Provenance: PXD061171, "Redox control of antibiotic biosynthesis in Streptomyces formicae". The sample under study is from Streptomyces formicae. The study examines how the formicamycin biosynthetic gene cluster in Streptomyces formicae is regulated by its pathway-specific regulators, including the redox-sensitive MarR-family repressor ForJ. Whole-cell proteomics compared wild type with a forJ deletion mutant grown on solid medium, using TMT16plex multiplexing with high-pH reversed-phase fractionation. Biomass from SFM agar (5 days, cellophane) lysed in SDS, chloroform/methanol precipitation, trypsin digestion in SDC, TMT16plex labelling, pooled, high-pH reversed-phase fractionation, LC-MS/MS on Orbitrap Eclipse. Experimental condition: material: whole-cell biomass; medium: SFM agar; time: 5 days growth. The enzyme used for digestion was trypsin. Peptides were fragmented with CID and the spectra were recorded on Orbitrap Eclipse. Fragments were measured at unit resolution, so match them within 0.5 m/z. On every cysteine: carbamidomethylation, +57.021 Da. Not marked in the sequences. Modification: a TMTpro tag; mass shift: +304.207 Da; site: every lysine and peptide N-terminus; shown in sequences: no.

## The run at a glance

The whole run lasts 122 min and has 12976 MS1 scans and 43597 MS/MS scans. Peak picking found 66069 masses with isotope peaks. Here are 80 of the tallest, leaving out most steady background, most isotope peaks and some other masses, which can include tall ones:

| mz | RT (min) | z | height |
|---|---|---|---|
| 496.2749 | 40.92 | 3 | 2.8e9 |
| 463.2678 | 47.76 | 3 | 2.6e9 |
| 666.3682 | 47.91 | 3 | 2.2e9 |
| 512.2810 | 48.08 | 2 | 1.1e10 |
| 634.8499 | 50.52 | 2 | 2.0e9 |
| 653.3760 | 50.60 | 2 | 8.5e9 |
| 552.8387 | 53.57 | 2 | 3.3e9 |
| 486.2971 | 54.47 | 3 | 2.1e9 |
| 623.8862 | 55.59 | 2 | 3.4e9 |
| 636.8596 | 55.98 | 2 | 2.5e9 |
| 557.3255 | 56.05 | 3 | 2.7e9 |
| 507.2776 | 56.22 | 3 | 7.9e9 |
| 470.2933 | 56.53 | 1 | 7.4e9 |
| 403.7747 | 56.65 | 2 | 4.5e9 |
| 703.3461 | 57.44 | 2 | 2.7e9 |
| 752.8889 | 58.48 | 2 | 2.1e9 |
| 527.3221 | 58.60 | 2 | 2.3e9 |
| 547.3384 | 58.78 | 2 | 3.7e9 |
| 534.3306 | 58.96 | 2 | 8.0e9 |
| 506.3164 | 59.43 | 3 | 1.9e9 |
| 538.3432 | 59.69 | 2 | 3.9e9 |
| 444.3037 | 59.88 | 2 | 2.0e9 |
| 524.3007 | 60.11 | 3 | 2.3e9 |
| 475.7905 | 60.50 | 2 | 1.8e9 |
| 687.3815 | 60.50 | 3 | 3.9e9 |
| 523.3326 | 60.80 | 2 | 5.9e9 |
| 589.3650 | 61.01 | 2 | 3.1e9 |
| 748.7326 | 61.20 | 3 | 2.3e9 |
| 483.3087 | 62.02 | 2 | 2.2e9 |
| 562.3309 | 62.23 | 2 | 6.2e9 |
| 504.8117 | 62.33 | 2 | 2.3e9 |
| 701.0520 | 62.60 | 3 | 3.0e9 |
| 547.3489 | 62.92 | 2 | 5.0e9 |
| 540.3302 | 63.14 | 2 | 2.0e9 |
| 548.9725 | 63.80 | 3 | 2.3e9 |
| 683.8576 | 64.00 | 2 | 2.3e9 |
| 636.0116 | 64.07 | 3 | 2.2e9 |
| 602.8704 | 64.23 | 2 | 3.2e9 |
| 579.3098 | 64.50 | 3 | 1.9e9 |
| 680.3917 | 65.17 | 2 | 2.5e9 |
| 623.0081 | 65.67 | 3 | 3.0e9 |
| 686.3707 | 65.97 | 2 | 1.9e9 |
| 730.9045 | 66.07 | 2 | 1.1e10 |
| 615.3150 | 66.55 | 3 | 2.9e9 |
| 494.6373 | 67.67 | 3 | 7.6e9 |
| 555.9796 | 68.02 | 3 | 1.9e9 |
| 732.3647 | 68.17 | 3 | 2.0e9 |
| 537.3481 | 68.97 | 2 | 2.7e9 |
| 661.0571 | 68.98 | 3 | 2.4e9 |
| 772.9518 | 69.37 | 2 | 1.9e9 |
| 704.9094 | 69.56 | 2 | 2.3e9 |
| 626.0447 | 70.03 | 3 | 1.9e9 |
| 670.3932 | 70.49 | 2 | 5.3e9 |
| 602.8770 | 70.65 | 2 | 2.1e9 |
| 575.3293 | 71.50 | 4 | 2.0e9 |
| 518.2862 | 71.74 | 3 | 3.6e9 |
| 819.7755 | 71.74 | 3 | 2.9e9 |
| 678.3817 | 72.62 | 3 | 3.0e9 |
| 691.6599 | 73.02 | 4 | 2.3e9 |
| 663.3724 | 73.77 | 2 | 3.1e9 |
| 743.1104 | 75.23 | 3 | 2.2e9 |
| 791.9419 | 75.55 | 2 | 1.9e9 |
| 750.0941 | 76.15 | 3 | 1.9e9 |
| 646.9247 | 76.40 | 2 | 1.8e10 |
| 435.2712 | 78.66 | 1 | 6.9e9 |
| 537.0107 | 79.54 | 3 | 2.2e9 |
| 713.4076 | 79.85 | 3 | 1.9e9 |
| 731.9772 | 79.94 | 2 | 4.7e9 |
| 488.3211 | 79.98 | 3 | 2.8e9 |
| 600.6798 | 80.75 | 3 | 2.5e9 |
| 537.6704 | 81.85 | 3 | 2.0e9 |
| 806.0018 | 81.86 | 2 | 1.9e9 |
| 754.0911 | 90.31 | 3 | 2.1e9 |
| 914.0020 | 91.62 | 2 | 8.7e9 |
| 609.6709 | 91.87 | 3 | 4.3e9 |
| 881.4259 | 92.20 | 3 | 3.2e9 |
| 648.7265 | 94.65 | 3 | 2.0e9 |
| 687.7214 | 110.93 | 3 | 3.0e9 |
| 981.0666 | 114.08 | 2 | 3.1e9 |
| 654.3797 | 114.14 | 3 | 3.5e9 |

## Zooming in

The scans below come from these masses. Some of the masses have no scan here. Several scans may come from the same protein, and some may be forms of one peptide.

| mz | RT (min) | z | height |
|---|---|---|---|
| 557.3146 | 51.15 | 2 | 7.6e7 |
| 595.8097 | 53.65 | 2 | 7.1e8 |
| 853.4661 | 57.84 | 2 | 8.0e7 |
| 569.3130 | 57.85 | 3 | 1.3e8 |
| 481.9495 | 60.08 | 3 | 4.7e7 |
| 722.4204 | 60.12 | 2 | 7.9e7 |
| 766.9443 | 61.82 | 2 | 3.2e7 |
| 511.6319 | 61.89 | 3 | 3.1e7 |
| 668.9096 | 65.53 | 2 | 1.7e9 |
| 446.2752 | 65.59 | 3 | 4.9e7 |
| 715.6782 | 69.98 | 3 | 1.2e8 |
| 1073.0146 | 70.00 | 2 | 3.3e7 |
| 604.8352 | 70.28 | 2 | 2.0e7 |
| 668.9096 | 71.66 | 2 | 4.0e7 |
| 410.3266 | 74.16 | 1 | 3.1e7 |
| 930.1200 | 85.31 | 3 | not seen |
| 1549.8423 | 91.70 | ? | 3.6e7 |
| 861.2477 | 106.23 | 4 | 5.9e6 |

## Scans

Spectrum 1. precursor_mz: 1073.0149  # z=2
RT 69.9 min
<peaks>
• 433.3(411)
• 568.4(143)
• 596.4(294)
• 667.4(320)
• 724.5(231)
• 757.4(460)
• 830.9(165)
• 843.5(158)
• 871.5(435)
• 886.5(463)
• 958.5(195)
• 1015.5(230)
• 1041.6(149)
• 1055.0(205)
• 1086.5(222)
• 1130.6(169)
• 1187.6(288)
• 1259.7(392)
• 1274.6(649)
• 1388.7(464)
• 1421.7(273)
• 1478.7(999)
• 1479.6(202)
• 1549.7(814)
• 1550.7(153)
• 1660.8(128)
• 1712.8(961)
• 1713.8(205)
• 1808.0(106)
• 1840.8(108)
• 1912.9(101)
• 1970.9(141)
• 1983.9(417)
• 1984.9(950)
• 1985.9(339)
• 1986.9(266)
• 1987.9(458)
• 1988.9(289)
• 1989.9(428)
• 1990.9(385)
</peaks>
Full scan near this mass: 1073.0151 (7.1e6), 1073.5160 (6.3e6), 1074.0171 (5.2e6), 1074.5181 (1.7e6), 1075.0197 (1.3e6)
Candidate sequences: {"QYAGFSTAEESNAFYR": "99%"}
From: methylmalonyl-CoA mutase (KY5_0406, A0A291Q1Q7)
Ions assigned: 433.3 [b1] | 568.4 [a2] | 596.4 [b2] | 667.4 [b3] | 724.5 [b4] | 757.4 [y6] | 843.5 [a5] | 871.5 [b5] | 886.5 [y7] | 958.5 [b6] | 1015.5 [y8] | 1041.6 [b7-H2O] | 1086.5 [y9] | 1130.6 [b8] | 1187.6 [y10] | 1259.7 [b9] | 1274.6 [y11] | 1388.7 [b10] | 1421.7 [y12] | 1478.7 [y13] | 1479.6 [y13 iso1] | 1549.7 [y14] | 1550.7 [y14 iso1] | 1660.8 [b13] | 1712.8 [y15] | 1713.8 [y15 iso1] | 1808.0 [b14] | 1970.9 [b15]

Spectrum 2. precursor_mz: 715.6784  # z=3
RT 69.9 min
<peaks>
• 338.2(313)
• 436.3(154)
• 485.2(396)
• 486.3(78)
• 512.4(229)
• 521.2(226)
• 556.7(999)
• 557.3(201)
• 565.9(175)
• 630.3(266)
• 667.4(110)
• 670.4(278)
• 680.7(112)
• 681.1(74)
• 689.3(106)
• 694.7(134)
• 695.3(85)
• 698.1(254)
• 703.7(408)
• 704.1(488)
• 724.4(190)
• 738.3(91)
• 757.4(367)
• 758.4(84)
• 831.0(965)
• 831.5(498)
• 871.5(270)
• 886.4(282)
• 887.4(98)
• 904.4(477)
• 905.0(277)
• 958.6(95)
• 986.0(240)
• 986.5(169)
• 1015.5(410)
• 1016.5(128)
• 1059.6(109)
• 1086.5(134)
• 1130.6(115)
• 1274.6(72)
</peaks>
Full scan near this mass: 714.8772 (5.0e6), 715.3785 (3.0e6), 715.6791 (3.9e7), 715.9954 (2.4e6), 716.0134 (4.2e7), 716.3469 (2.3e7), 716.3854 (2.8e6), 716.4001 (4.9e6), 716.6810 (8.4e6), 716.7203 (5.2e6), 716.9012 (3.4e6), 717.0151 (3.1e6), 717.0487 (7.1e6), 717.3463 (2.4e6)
The same neutral mass as scan 1, in a different charge state and at about the same time. Shared peaks include that scan's b5, b6, b8, y6, y7, y8, y9 and y11.
Candidate sequences: {"QYAGFSTAEESNAFYR": "99%"}
From: methylmalonyl-CoA mutase (KY5_0406, A0A291Q1Q7)
Ions assigned: 338.2 [y2] | 436.3 [b5^2] | 485.2 [y3] | 486.3 [y3 iso1] | 556.7 [b8-H2O^2] | 565.9 [b8^2] | 630.3 [b9^2] | 667.4 [b3] | 670.4 [y5] | 694.7 [b10^2] | 724.4 [b4] | 738.3 [b11^2] | 757.4 [y6] | 758.4 [y6 iso1] | 831.0 [b13^2] | 871.5 [b5] | 886.4 [y7] | 887.4 [y7 iso1] | 904.4 [b14^2] | 958.6 [b6] | 986.0 [b15^2] | 1015.5 [y8] | 1016.5 [y8 iso1] | 1059.6 [b7] | 1086.5 [y9] | 1130.6 [b8] | 1274.6 [y11]

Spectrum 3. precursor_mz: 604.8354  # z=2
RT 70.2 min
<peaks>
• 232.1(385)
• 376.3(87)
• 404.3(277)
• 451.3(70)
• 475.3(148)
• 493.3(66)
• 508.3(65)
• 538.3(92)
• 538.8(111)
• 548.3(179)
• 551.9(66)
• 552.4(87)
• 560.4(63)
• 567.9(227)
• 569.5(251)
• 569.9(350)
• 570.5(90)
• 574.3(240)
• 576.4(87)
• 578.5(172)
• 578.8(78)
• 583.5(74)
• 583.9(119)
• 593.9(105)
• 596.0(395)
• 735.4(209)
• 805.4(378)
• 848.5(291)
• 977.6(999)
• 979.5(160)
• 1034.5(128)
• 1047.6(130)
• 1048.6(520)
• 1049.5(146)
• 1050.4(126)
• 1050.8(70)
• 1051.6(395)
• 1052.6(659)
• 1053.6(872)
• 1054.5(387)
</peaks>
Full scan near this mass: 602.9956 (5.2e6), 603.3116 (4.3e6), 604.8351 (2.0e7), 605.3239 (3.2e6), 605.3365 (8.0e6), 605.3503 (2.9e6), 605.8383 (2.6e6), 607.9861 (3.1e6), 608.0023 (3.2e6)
Candidate sequences: {"VAEMLEGR": "99%"}
From: Aldehyde dehydrogenase family protein (J4032_04810, A0ABY3WK87)
Ions assigned: 232.1 [y2] | 376.3 [a1] | 404.3 [b1] | 475.3 [b2] | 576.4 [a3] | 596.0 [parent-H2O^2] | 735.4 [b4] | 805.4 [y7] | 848.5 [b5] | 977.6 [b6] | 1034.5 [b7]

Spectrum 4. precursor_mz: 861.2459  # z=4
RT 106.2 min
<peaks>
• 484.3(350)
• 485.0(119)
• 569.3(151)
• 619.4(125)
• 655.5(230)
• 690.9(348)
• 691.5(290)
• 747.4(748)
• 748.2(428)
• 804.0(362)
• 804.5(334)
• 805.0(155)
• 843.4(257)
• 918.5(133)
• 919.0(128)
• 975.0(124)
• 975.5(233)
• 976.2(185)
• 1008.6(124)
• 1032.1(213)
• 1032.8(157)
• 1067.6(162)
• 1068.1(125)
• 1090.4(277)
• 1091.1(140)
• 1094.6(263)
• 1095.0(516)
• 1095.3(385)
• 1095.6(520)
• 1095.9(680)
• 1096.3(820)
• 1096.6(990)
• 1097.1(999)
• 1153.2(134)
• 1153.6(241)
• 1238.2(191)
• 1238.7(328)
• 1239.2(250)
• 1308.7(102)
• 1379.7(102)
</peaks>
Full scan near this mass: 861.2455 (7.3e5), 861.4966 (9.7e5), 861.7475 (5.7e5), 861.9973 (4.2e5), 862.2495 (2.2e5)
Candidate sequences: {"DKDGITAALLLTELASELKEQDR": "99%"}
From: Phosphomannomutase (KY5_5049c, A0A291QEX6)
Ions assigned: 484.3 [b3^2] | 569.3 [b5^2 or y12-H2O^3] | 655.5 [b7^2] | 747.4 [b9^2 or y10^2] | 804.0 [b10^2] | 918.5 [y13^2] | 975.0 [y14^2] | 1008.6 [y22^3] | 1067.6 [b15^2 or y16^2] | 1153.6 [y18^2] | 1238.2 [y20^2] | 1308.7 [y8] | 1379.7 [y9]

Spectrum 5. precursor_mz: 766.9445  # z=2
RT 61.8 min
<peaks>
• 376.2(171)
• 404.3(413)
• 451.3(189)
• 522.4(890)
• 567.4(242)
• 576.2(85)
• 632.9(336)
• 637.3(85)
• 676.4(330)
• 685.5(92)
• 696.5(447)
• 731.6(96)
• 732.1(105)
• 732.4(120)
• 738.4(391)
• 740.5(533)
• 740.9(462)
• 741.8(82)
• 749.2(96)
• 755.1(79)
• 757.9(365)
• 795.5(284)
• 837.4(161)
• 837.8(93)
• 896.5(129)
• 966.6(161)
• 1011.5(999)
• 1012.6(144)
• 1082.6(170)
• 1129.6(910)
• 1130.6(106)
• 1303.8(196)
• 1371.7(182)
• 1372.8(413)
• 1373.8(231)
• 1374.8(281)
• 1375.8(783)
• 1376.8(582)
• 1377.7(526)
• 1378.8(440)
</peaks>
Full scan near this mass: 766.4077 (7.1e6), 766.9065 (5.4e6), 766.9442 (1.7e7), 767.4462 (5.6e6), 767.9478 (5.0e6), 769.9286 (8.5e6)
Candidate sequences: {"VYEVTDAK": "99%"}
From: Aldehyde dehydrogenase family protein (J4032_04810, A0ABY3WK87)
Ions assigned: 376.2 [a1] | 404.3 [b1] | 451.3 [y1] | 522.4 [y2] | 567.4 [b2] | 637.3 [y3] | 696.5 [b3] | 738.4 [y4] | 757.9 [parent-H2O^2] | 795.5 [b4] | 837.4 [y5] | 896.5 [b5] | 966.6 [y6] | 1011.5 [b6] | 1012.6 [b6 iso1] | 1082.6 [b7] | 1129.6 [y7] | 1130.6 [y7 iso1]

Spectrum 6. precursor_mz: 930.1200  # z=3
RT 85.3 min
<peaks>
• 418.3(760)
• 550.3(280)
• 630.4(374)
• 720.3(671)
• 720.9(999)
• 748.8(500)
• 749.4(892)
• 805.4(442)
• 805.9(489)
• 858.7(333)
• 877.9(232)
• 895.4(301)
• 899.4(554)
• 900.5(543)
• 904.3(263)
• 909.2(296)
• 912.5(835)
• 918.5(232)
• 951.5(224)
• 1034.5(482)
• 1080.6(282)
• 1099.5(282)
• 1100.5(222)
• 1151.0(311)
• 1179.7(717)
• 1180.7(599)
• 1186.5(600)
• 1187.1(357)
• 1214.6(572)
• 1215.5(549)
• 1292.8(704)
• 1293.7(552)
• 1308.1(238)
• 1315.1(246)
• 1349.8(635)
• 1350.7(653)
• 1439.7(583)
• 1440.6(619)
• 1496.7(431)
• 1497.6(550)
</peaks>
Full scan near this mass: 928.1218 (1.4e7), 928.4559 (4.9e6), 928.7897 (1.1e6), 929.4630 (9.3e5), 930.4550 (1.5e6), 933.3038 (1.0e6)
Candidate sequences: {"IPDFSSIDLGPGADAEGSHEQWR": "99%"}
From: methylmalonyl-CoA mutase (KY5_0406, A0A291Q1Q7)
Ions assigned: 418.3 [b1] | 550.3 [y9^2] | 630.4 [b3] | 720.3 [y13^2] | 748.8 [y14^2] | 805.9 [y15^2] | 899.4 [y7] | 951.5 [b6] | 1099.5 [y9] | 1100.5 [y9 iso1] | 1151.0 [b20^2] | 1179.7 [b8] | 1180.7 [b8 iso1] | 1186.5 [y22^2] | 1214.6 [y10] | 1215.5 [y10 iso1] | 1292.8 [b9] | 1293.7 [b9 iso1] | 1308.1 [b22^2] | 1349.8 [b10] | 1350.7 [b10 iso1] | 1439.7 [y13] | 1440.6 [y13 iso1] | 1496.7 [y14]

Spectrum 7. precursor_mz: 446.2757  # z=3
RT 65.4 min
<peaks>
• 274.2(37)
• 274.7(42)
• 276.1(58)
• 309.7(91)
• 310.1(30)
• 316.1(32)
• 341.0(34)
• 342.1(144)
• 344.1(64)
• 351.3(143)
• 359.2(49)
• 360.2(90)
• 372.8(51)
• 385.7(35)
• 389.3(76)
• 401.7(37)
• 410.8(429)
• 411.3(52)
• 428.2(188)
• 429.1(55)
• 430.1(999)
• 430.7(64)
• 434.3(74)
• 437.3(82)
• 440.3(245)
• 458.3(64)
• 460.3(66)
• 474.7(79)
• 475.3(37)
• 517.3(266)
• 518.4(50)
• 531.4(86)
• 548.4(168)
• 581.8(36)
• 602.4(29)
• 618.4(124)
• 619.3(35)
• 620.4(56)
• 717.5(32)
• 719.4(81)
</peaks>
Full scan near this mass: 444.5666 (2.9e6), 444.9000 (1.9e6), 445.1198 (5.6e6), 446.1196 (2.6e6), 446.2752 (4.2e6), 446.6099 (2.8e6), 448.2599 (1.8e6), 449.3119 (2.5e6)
Candidate sequences: {"TITVTGALTR": "99%"}
From: Calcium-binding protein (KY5_3621c, A0A291QAC4)
Ions assigned: 276.1 [y2] | 309.7 [y6^2] | 359.2 [y7^2] | 389.3 [y3] | 410.8 [b5^2] | 430.1 [b6-H2O^2] | 440.3 [parent-H2O^3] | 460.3 [y4] | 517.3 [y5] | 518.4 [y5 iso1] | 531.4 [b8^2] | 602.4 [b3-H2O] | 618.4 [y6] | 619.3 [y6 iso1] | 620.4 [b3] | 717.5 [y7] | 719.4 [b4]

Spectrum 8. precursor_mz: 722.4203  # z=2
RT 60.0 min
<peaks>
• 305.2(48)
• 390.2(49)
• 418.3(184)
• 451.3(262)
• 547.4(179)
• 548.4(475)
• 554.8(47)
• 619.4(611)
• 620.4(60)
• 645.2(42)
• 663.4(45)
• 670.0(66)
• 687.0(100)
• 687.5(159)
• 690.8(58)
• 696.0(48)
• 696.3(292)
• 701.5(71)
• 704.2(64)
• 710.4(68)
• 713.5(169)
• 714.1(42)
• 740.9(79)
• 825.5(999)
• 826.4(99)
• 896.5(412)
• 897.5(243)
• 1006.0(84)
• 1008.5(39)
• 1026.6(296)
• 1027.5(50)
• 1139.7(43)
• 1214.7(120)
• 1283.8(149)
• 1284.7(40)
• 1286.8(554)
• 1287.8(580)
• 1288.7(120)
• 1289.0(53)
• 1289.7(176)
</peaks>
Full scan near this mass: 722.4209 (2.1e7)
Candidate sequences: {"IEYDAPK": "99%"}
From: PRC-barrel domain-containing protein (KY5_6535, A0A291QJC0)
Ions assigned: 390.2 [a1] | 418.3 [b1] | 451.3 [y1] | 547.4 [b2] | 548.4 [y2] | 619.4 [y3] | 620.4 [y3 iso1] | 710.4 [b3] | 713.5 [parent-H2O^2] | 825.5 [b4] | 826.4 [b4 iso1] | 896.5 [b5] | 897.5 [y5] | 1008.5 [y6-H2O] | 1026.6 [y6] | 1027.5 [y6 iso1]

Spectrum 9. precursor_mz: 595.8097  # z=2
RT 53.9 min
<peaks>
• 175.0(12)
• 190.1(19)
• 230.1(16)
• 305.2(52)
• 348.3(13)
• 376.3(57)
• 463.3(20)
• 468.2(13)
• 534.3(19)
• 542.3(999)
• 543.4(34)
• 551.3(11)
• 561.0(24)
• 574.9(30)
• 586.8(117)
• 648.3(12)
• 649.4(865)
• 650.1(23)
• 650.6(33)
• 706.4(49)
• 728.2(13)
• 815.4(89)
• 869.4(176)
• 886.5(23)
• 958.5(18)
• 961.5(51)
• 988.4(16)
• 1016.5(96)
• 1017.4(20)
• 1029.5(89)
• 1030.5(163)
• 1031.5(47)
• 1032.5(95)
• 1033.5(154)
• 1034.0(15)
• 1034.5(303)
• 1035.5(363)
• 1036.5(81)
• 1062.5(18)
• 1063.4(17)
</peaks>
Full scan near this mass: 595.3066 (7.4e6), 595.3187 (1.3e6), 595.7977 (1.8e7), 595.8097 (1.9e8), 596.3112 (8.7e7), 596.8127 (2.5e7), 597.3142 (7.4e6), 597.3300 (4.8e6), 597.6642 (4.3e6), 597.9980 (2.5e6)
Candidate sequences: {"ASADGYFR": "99%"}
From: Calcium-binding protein (KY5_3621c, A0A291QAC4)
Ions assigned: 305.2 [y2-NH3] | 348.3 [a1] | 376.3 [b1] | 463.3 [b2] | 534.3 [b3] | 542.3 [y4] | 543.4 [y4 iso1] | 586.8 [parent-H2O^2] | 649.4 [b4] | 706.4 [b5] | 815.4 [y7] | 869.4 [b6] | 1016.5 [b7] | 1017.4 [b7 iso1]

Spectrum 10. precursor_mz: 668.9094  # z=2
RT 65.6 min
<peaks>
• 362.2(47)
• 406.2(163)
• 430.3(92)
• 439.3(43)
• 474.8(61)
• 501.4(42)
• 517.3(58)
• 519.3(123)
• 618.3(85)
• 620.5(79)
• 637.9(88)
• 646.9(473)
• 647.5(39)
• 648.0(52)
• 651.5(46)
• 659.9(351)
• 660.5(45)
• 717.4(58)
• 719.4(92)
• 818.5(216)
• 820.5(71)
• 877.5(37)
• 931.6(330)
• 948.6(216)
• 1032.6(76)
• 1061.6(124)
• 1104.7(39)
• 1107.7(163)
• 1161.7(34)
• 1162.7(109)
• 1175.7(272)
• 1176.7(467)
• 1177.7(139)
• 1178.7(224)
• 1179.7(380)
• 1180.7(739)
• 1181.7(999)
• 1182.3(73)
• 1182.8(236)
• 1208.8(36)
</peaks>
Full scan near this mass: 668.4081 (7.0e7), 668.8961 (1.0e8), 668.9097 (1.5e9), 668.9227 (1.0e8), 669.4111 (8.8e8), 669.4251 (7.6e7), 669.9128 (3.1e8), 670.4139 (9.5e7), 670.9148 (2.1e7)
Same neutral mass as scan 7, in a different charge state and at about the same time. Shared peaks include that scan's b3, b4, y5, y6 and y7.
Candidate sequences: {"TITVTGALTR": "99%"}
From: Calcium-binding protein (KY5_3621c, A0A291QAC4)
Ions assigned: 406.2 [b1] | 501.4 [b2-H2O] | 517.3 [y5] | 519.3 [b2] | 618.3 [y6] | 620.5 [b3] | 659.9 [parent-H2O^2] | 717.4 [y7] | 719.4 [b4] | 818.5 [y8] | 820.5 [b5] | 877.5 [b6] | 931.6 [y9] | 948.6 [b7] | 1061.6 [b8] | 1162.7 [b9]

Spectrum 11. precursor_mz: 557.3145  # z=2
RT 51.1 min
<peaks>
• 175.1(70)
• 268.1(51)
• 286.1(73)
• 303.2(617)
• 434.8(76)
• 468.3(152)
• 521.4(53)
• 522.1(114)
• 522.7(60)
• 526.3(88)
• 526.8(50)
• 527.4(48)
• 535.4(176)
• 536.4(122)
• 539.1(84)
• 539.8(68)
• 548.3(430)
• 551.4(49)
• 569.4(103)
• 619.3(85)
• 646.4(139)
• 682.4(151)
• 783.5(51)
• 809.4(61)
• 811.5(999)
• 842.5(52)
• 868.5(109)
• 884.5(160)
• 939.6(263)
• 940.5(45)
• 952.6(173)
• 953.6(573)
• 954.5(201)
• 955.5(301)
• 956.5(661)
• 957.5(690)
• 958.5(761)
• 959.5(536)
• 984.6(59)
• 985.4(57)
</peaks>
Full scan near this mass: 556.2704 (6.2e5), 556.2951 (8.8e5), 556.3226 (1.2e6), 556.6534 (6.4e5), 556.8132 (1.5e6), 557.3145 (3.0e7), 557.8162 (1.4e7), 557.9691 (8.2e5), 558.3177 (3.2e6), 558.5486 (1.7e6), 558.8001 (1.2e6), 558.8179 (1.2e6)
Candidate sequences: {"YTLEGAR": "99%"}
From: Phosphomannomutase (KY5_5049c, A0A291QEX6)
Ions assigned: 175.1 [y1] | 286.1 [y3-NH3] | 303.2 [y3] | 468.3 [b1] | 548.3 [parent-H2O^2] | 551.4 [b2-H2O] | 569.4 [b2] | 646.4 [y6] | 682.4 [b3] | 783.5 [a4] | 811.5 [b4] | 868.5 [b5] | 939.6 [b6] | 940.5 [b6 iso1]

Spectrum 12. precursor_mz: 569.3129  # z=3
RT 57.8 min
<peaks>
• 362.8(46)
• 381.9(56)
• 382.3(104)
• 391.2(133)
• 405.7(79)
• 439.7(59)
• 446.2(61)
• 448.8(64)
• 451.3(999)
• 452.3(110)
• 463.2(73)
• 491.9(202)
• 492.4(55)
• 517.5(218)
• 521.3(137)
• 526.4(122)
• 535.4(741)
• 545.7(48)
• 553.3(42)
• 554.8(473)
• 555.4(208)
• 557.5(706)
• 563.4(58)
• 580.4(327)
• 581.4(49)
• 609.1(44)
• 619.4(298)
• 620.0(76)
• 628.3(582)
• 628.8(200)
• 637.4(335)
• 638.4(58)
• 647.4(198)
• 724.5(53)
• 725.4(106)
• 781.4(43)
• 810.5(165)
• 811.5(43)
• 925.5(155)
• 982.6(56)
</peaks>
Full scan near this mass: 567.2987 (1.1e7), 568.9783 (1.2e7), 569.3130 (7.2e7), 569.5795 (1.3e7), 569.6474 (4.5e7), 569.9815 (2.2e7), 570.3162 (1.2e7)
Candidate sequences: {"GLTAYDGSGEK": "99%"}
From: PRC-barrel domain-containing protein (KY5_6535, A0A291QJC0)
Ions assigned: 362.8 [y4^2] | 382.3 [y5-H2O^2] | 391.2 [y5^2] | 405.7 [b5^2] | 448.8 [y6^2] | 451.3 [y1] | 452.3 [y1 iso1] | 463.2 [b6^2] | 491.9 [b7^2] | 521.3 [y7-H2O^2] | 526.4 [b8-H2O^2] | 535.4 [b8^2] | 554.8 [b9-H2O^2] | 580.4 [y2] | 581.4 [y2 iso1] | 619.4 [y3-H2O or b10-H2O^2] | 628.3 [b10^2] | 637.4 [y3] | 638.4 [y3 iso1] | 647.4 [b4] | 724.5 [y4] | 781.4 [y5] | 810.5 [b5] | 811.5 [b5 iso1] | 925.5 [b6] | 982.6 [b7]

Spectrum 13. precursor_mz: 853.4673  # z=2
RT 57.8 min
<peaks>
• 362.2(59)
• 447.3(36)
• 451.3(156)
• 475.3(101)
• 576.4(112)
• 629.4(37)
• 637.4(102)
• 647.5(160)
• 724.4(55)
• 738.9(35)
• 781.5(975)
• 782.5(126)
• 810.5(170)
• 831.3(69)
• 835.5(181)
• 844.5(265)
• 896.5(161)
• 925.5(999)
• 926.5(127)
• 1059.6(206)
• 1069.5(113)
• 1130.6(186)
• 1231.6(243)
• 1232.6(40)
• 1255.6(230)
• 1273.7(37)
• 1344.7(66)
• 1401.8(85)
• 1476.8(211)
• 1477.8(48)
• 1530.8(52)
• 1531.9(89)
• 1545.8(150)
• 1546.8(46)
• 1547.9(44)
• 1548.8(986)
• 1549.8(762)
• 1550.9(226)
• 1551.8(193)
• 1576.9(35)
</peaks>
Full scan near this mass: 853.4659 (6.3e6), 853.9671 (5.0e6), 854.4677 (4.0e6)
The same neutral mass as scan 12, at another charge and at about the same time. The peaks in common include scan 12's b4, b5, b6, y1, y3, y4 and y5.
Candidate sequences: {"GLTAYDGSGEK": "99%"}
From: PRC-barrel domain-containing protein (KY5_6535, A0A291QJC0)
Ions assigned: 362.2 [b1] | 447.3 [a2] | 451.3 [y1] | 475.3 [b2] | 576.4 [b3] | 629.4 [b4-H2O] | 637.4 [y3] | 647.5 [b4] | 724.4 [y4] | 781.5 [y5] | 782.5 [y5 iso1] | 810.5 [b5] | 844.5 [parent-H2O^2] | 896.5 [y6] | 925.5 [b6] | 926.5 [b6 iso1] | 1059.6 [y7] | 1069.5 [b8] | 1130.6 [y8] | 1231.6 [y9] | 1232.6 [y9 iso1] | 1255.6 [b10] | 1344.7 [y10]

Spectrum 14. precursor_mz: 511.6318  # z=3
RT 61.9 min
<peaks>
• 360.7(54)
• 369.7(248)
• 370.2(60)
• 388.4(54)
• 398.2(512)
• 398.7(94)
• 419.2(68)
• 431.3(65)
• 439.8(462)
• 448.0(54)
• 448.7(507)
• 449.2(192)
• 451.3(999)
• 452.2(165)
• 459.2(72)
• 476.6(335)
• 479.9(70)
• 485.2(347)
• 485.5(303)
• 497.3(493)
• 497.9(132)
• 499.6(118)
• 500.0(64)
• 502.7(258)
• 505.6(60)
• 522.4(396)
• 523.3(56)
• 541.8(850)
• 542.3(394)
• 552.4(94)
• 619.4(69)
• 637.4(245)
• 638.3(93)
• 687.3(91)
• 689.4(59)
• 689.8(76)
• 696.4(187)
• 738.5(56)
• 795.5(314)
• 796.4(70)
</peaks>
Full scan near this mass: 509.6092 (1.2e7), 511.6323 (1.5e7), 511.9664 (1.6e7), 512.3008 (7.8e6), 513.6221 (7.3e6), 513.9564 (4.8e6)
Same neutral mass as scan 5, at another charge and at about the same time. Shared peaks include that scan's b3, b4, y1, y2, y3 and y4.
Candidate sequences: {"VYEVTDAK": "99%"}
From: Aldehyde dehydrogenase family protein (J4032_04810, A0ABY3WK87)
Ions assigned: 360.7 [y4-H2O^2] | 369.7 [y4^2] | 398.2 [b4^2] | 419.2 [y5^2] | 439.8 [b5-H2O^2] | 448.7 [b5^2] | 451.3 [y1] | 452.2 [y1 iso1] | 497.3 [b6-H2O^2] | 522.4 [y2] | 523.3 [y2 iso1] | 541.8 [b7^2] | 619.4 [y3-H2O] | 637.4 [y3] | 638.3 [y3 iso1] | 696.4 [b3] | 738.5 [y4] | 795.5 [b4] | 796.4 [b4 iso1]

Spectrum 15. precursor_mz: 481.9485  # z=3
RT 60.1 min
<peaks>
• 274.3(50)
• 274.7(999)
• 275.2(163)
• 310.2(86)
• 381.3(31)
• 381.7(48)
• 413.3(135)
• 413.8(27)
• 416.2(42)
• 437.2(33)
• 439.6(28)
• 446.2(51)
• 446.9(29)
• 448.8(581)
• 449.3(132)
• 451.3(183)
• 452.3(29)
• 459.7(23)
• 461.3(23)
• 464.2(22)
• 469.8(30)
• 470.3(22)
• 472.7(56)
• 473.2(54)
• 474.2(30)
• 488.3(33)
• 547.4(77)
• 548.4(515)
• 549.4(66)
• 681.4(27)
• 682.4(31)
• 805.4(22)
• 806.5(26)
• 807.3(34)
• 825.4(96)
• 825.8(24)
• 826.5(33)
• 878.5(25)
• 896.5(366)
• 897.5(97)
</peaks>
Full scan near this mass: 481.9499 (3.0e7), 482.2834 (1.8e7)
The same neutral mass as scan 8, in a different charge state and at about the same time. Recurring here: scan 8's b2, b4, b5, y1 and y2.
Candidate sequences: {"IEYDAPK": "99%"}
From: PRC-barrel domain-containing protein (KY5_6535, A0A291QJC0)
Ions assigned: 274.7 [y2^2] | 310.2 [y3^2] | 413.3 [b4^2] | 448.8 [b5^2] | 451.3 [y1] | 452.3 [y1 iso1] | 488.3 [b6-H2O^2] | 547.4 [b2] | 548.4 [y2] | 549.4 [y2 iso1] | 682.4 [a3] | 825.4 [b4] | 878.5 [b5-H2O] | 896.5 [b5]

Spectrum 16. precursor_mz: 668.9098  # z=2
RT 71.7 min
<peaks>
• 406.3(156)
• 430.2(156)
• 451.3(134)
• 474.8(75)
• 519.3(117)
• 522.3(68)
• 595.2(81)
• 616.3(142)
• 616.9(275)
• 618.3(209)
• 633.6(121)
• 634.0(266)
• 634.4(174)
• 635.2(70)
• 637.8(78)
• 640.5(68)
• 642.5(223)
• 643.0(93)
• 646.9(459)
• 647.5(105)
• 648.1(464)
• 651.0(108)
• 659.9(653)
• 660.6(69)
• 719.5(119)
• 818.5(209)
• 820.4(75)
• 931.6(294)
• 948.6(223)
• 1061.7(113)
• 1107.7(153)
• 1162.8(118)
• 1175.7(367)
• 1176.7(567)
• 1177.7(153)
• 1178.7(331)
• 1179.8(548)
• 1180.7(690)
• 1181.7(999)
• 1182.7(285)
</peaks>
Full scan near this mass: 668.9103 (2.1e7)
The same precursor as scan 10, but 6 min later. Recurring here: scan 10's b4, b5, b7, b8, b9, y6, y8 and y9.
Candidate sequences: {"TITVTGALTR": "99%"}
From: Calcium-binding protein (KY5_3621c, A0A291QAC4)
Ions assigned: 406.3 [b1] | 519.3 [b2] | 618.3 [y6] | 659.9 [parent-H2O^2] | 719.5 [b4] | 818.5 [y8] | 820.4 [b5] | 931.6 [y9] | 948.6 [b7] | 1061.7 [b8] | 1162.8 [b9]

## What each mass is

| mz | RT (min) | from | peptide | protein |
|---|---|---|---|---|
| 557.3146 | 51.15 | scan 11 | YTLEGAR | Phosphomannomutase (A0A291QEX6) |
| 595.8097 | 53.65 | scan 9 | ASADGYFR | Calcium-binding protein (A0A291QAC4) |
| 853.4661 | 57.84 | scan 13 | GLTAYDGSGEK | PRC-barrel domain-containing protein (A0A291QJC0) |
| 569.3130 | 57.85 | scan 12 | GLTAYDGSGEK | PRC-barrel domain-containing protein (A0A291QJC0) |
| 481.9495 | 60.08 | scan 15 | IEYDAPK | PRC-barrel domain-containing protein (A0A291QJC0) |
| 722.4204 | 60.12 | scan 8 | IEYDAPK | PRC-barrel domain-containing protein (A0A291QJC0) |
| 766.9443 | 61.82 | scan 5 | VYEVTDAK | Aldehyde dehydrogenase family protein (A0ABY3WK87) |
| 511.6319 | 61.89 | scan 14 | VYEVTDAK | Aldehyde dehydrogenase family protein (A0ABY3WK87) |
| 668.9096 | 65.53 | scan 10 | TITVTGALTR | Calcium-binding protein (A0A291QAC4) |
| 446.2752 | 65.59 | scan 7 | TITVTGALTR | Calcium-binding protein (A0A291QAC4) |
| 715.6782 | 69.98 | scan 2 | QYAGFSTAEESNAFYR | methylmalonyl-CoA mutase (A0A291Q1Q7) |
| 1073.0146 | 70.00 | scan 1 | QYAGFSTAEESNAFYR | methylmalonyl-CoA mutase (A0A291Q1Q7) |
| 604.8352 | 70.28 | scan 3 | VAEMLEGR | Aldehyde dehydrogenase family protein (A0ABY3WK87) |
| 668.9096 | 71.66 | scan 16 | TITVTGALTR | Calcium-binding protein (A0A291QAC4) |
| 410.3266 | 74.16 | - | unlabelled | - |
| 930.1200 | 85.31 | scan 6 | IPDFSSIDLGPGADAEGSHEQWR | methylmalonyl-CoA mutase (A0A291Q1Q7) |
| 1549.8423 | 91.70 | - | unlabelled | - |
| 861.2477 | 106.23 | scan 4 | DKDGITAALLLTELASELKEQDR | Phosphomannomutase (A0A291QEX6) |

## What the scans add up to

- Scans 1, 2 and 6: 2 peptides of methylmalonyl-CoA mutase (KY5_0406, A0A291Q1Q7). These scans cover residues 3-25 and 91-106 of its 733 residues.
- Scans 3, 5 and 14: 2 peptides of Aldehyde dehydrogenase family protein (J4032_04810, A0ABY3WK87). These scans cover residues 28-35 and 79-86 of its 297 residues.
- Scans 4 and 11: 2 peptides of Phosphomannomutase (KY5_5049c, A0A291QEX6). These scans cover residues 395-417 and 489-495 of its 547 residues.
- Scans 7, 9, 10 and 16: 2 peptides of Calcium-binding protein (KY5_3621c, A0A291QAC4). These scans cover residues 190-199 and 247-254 of its 276 residues.
- Scans 8, 12, 13 and 15: 2 peptides of PRC-barrel domain-containing protein (KY5_6535, A0A291QJC0). These scans cover residues 15-25 and 285-291 of its 313 residues.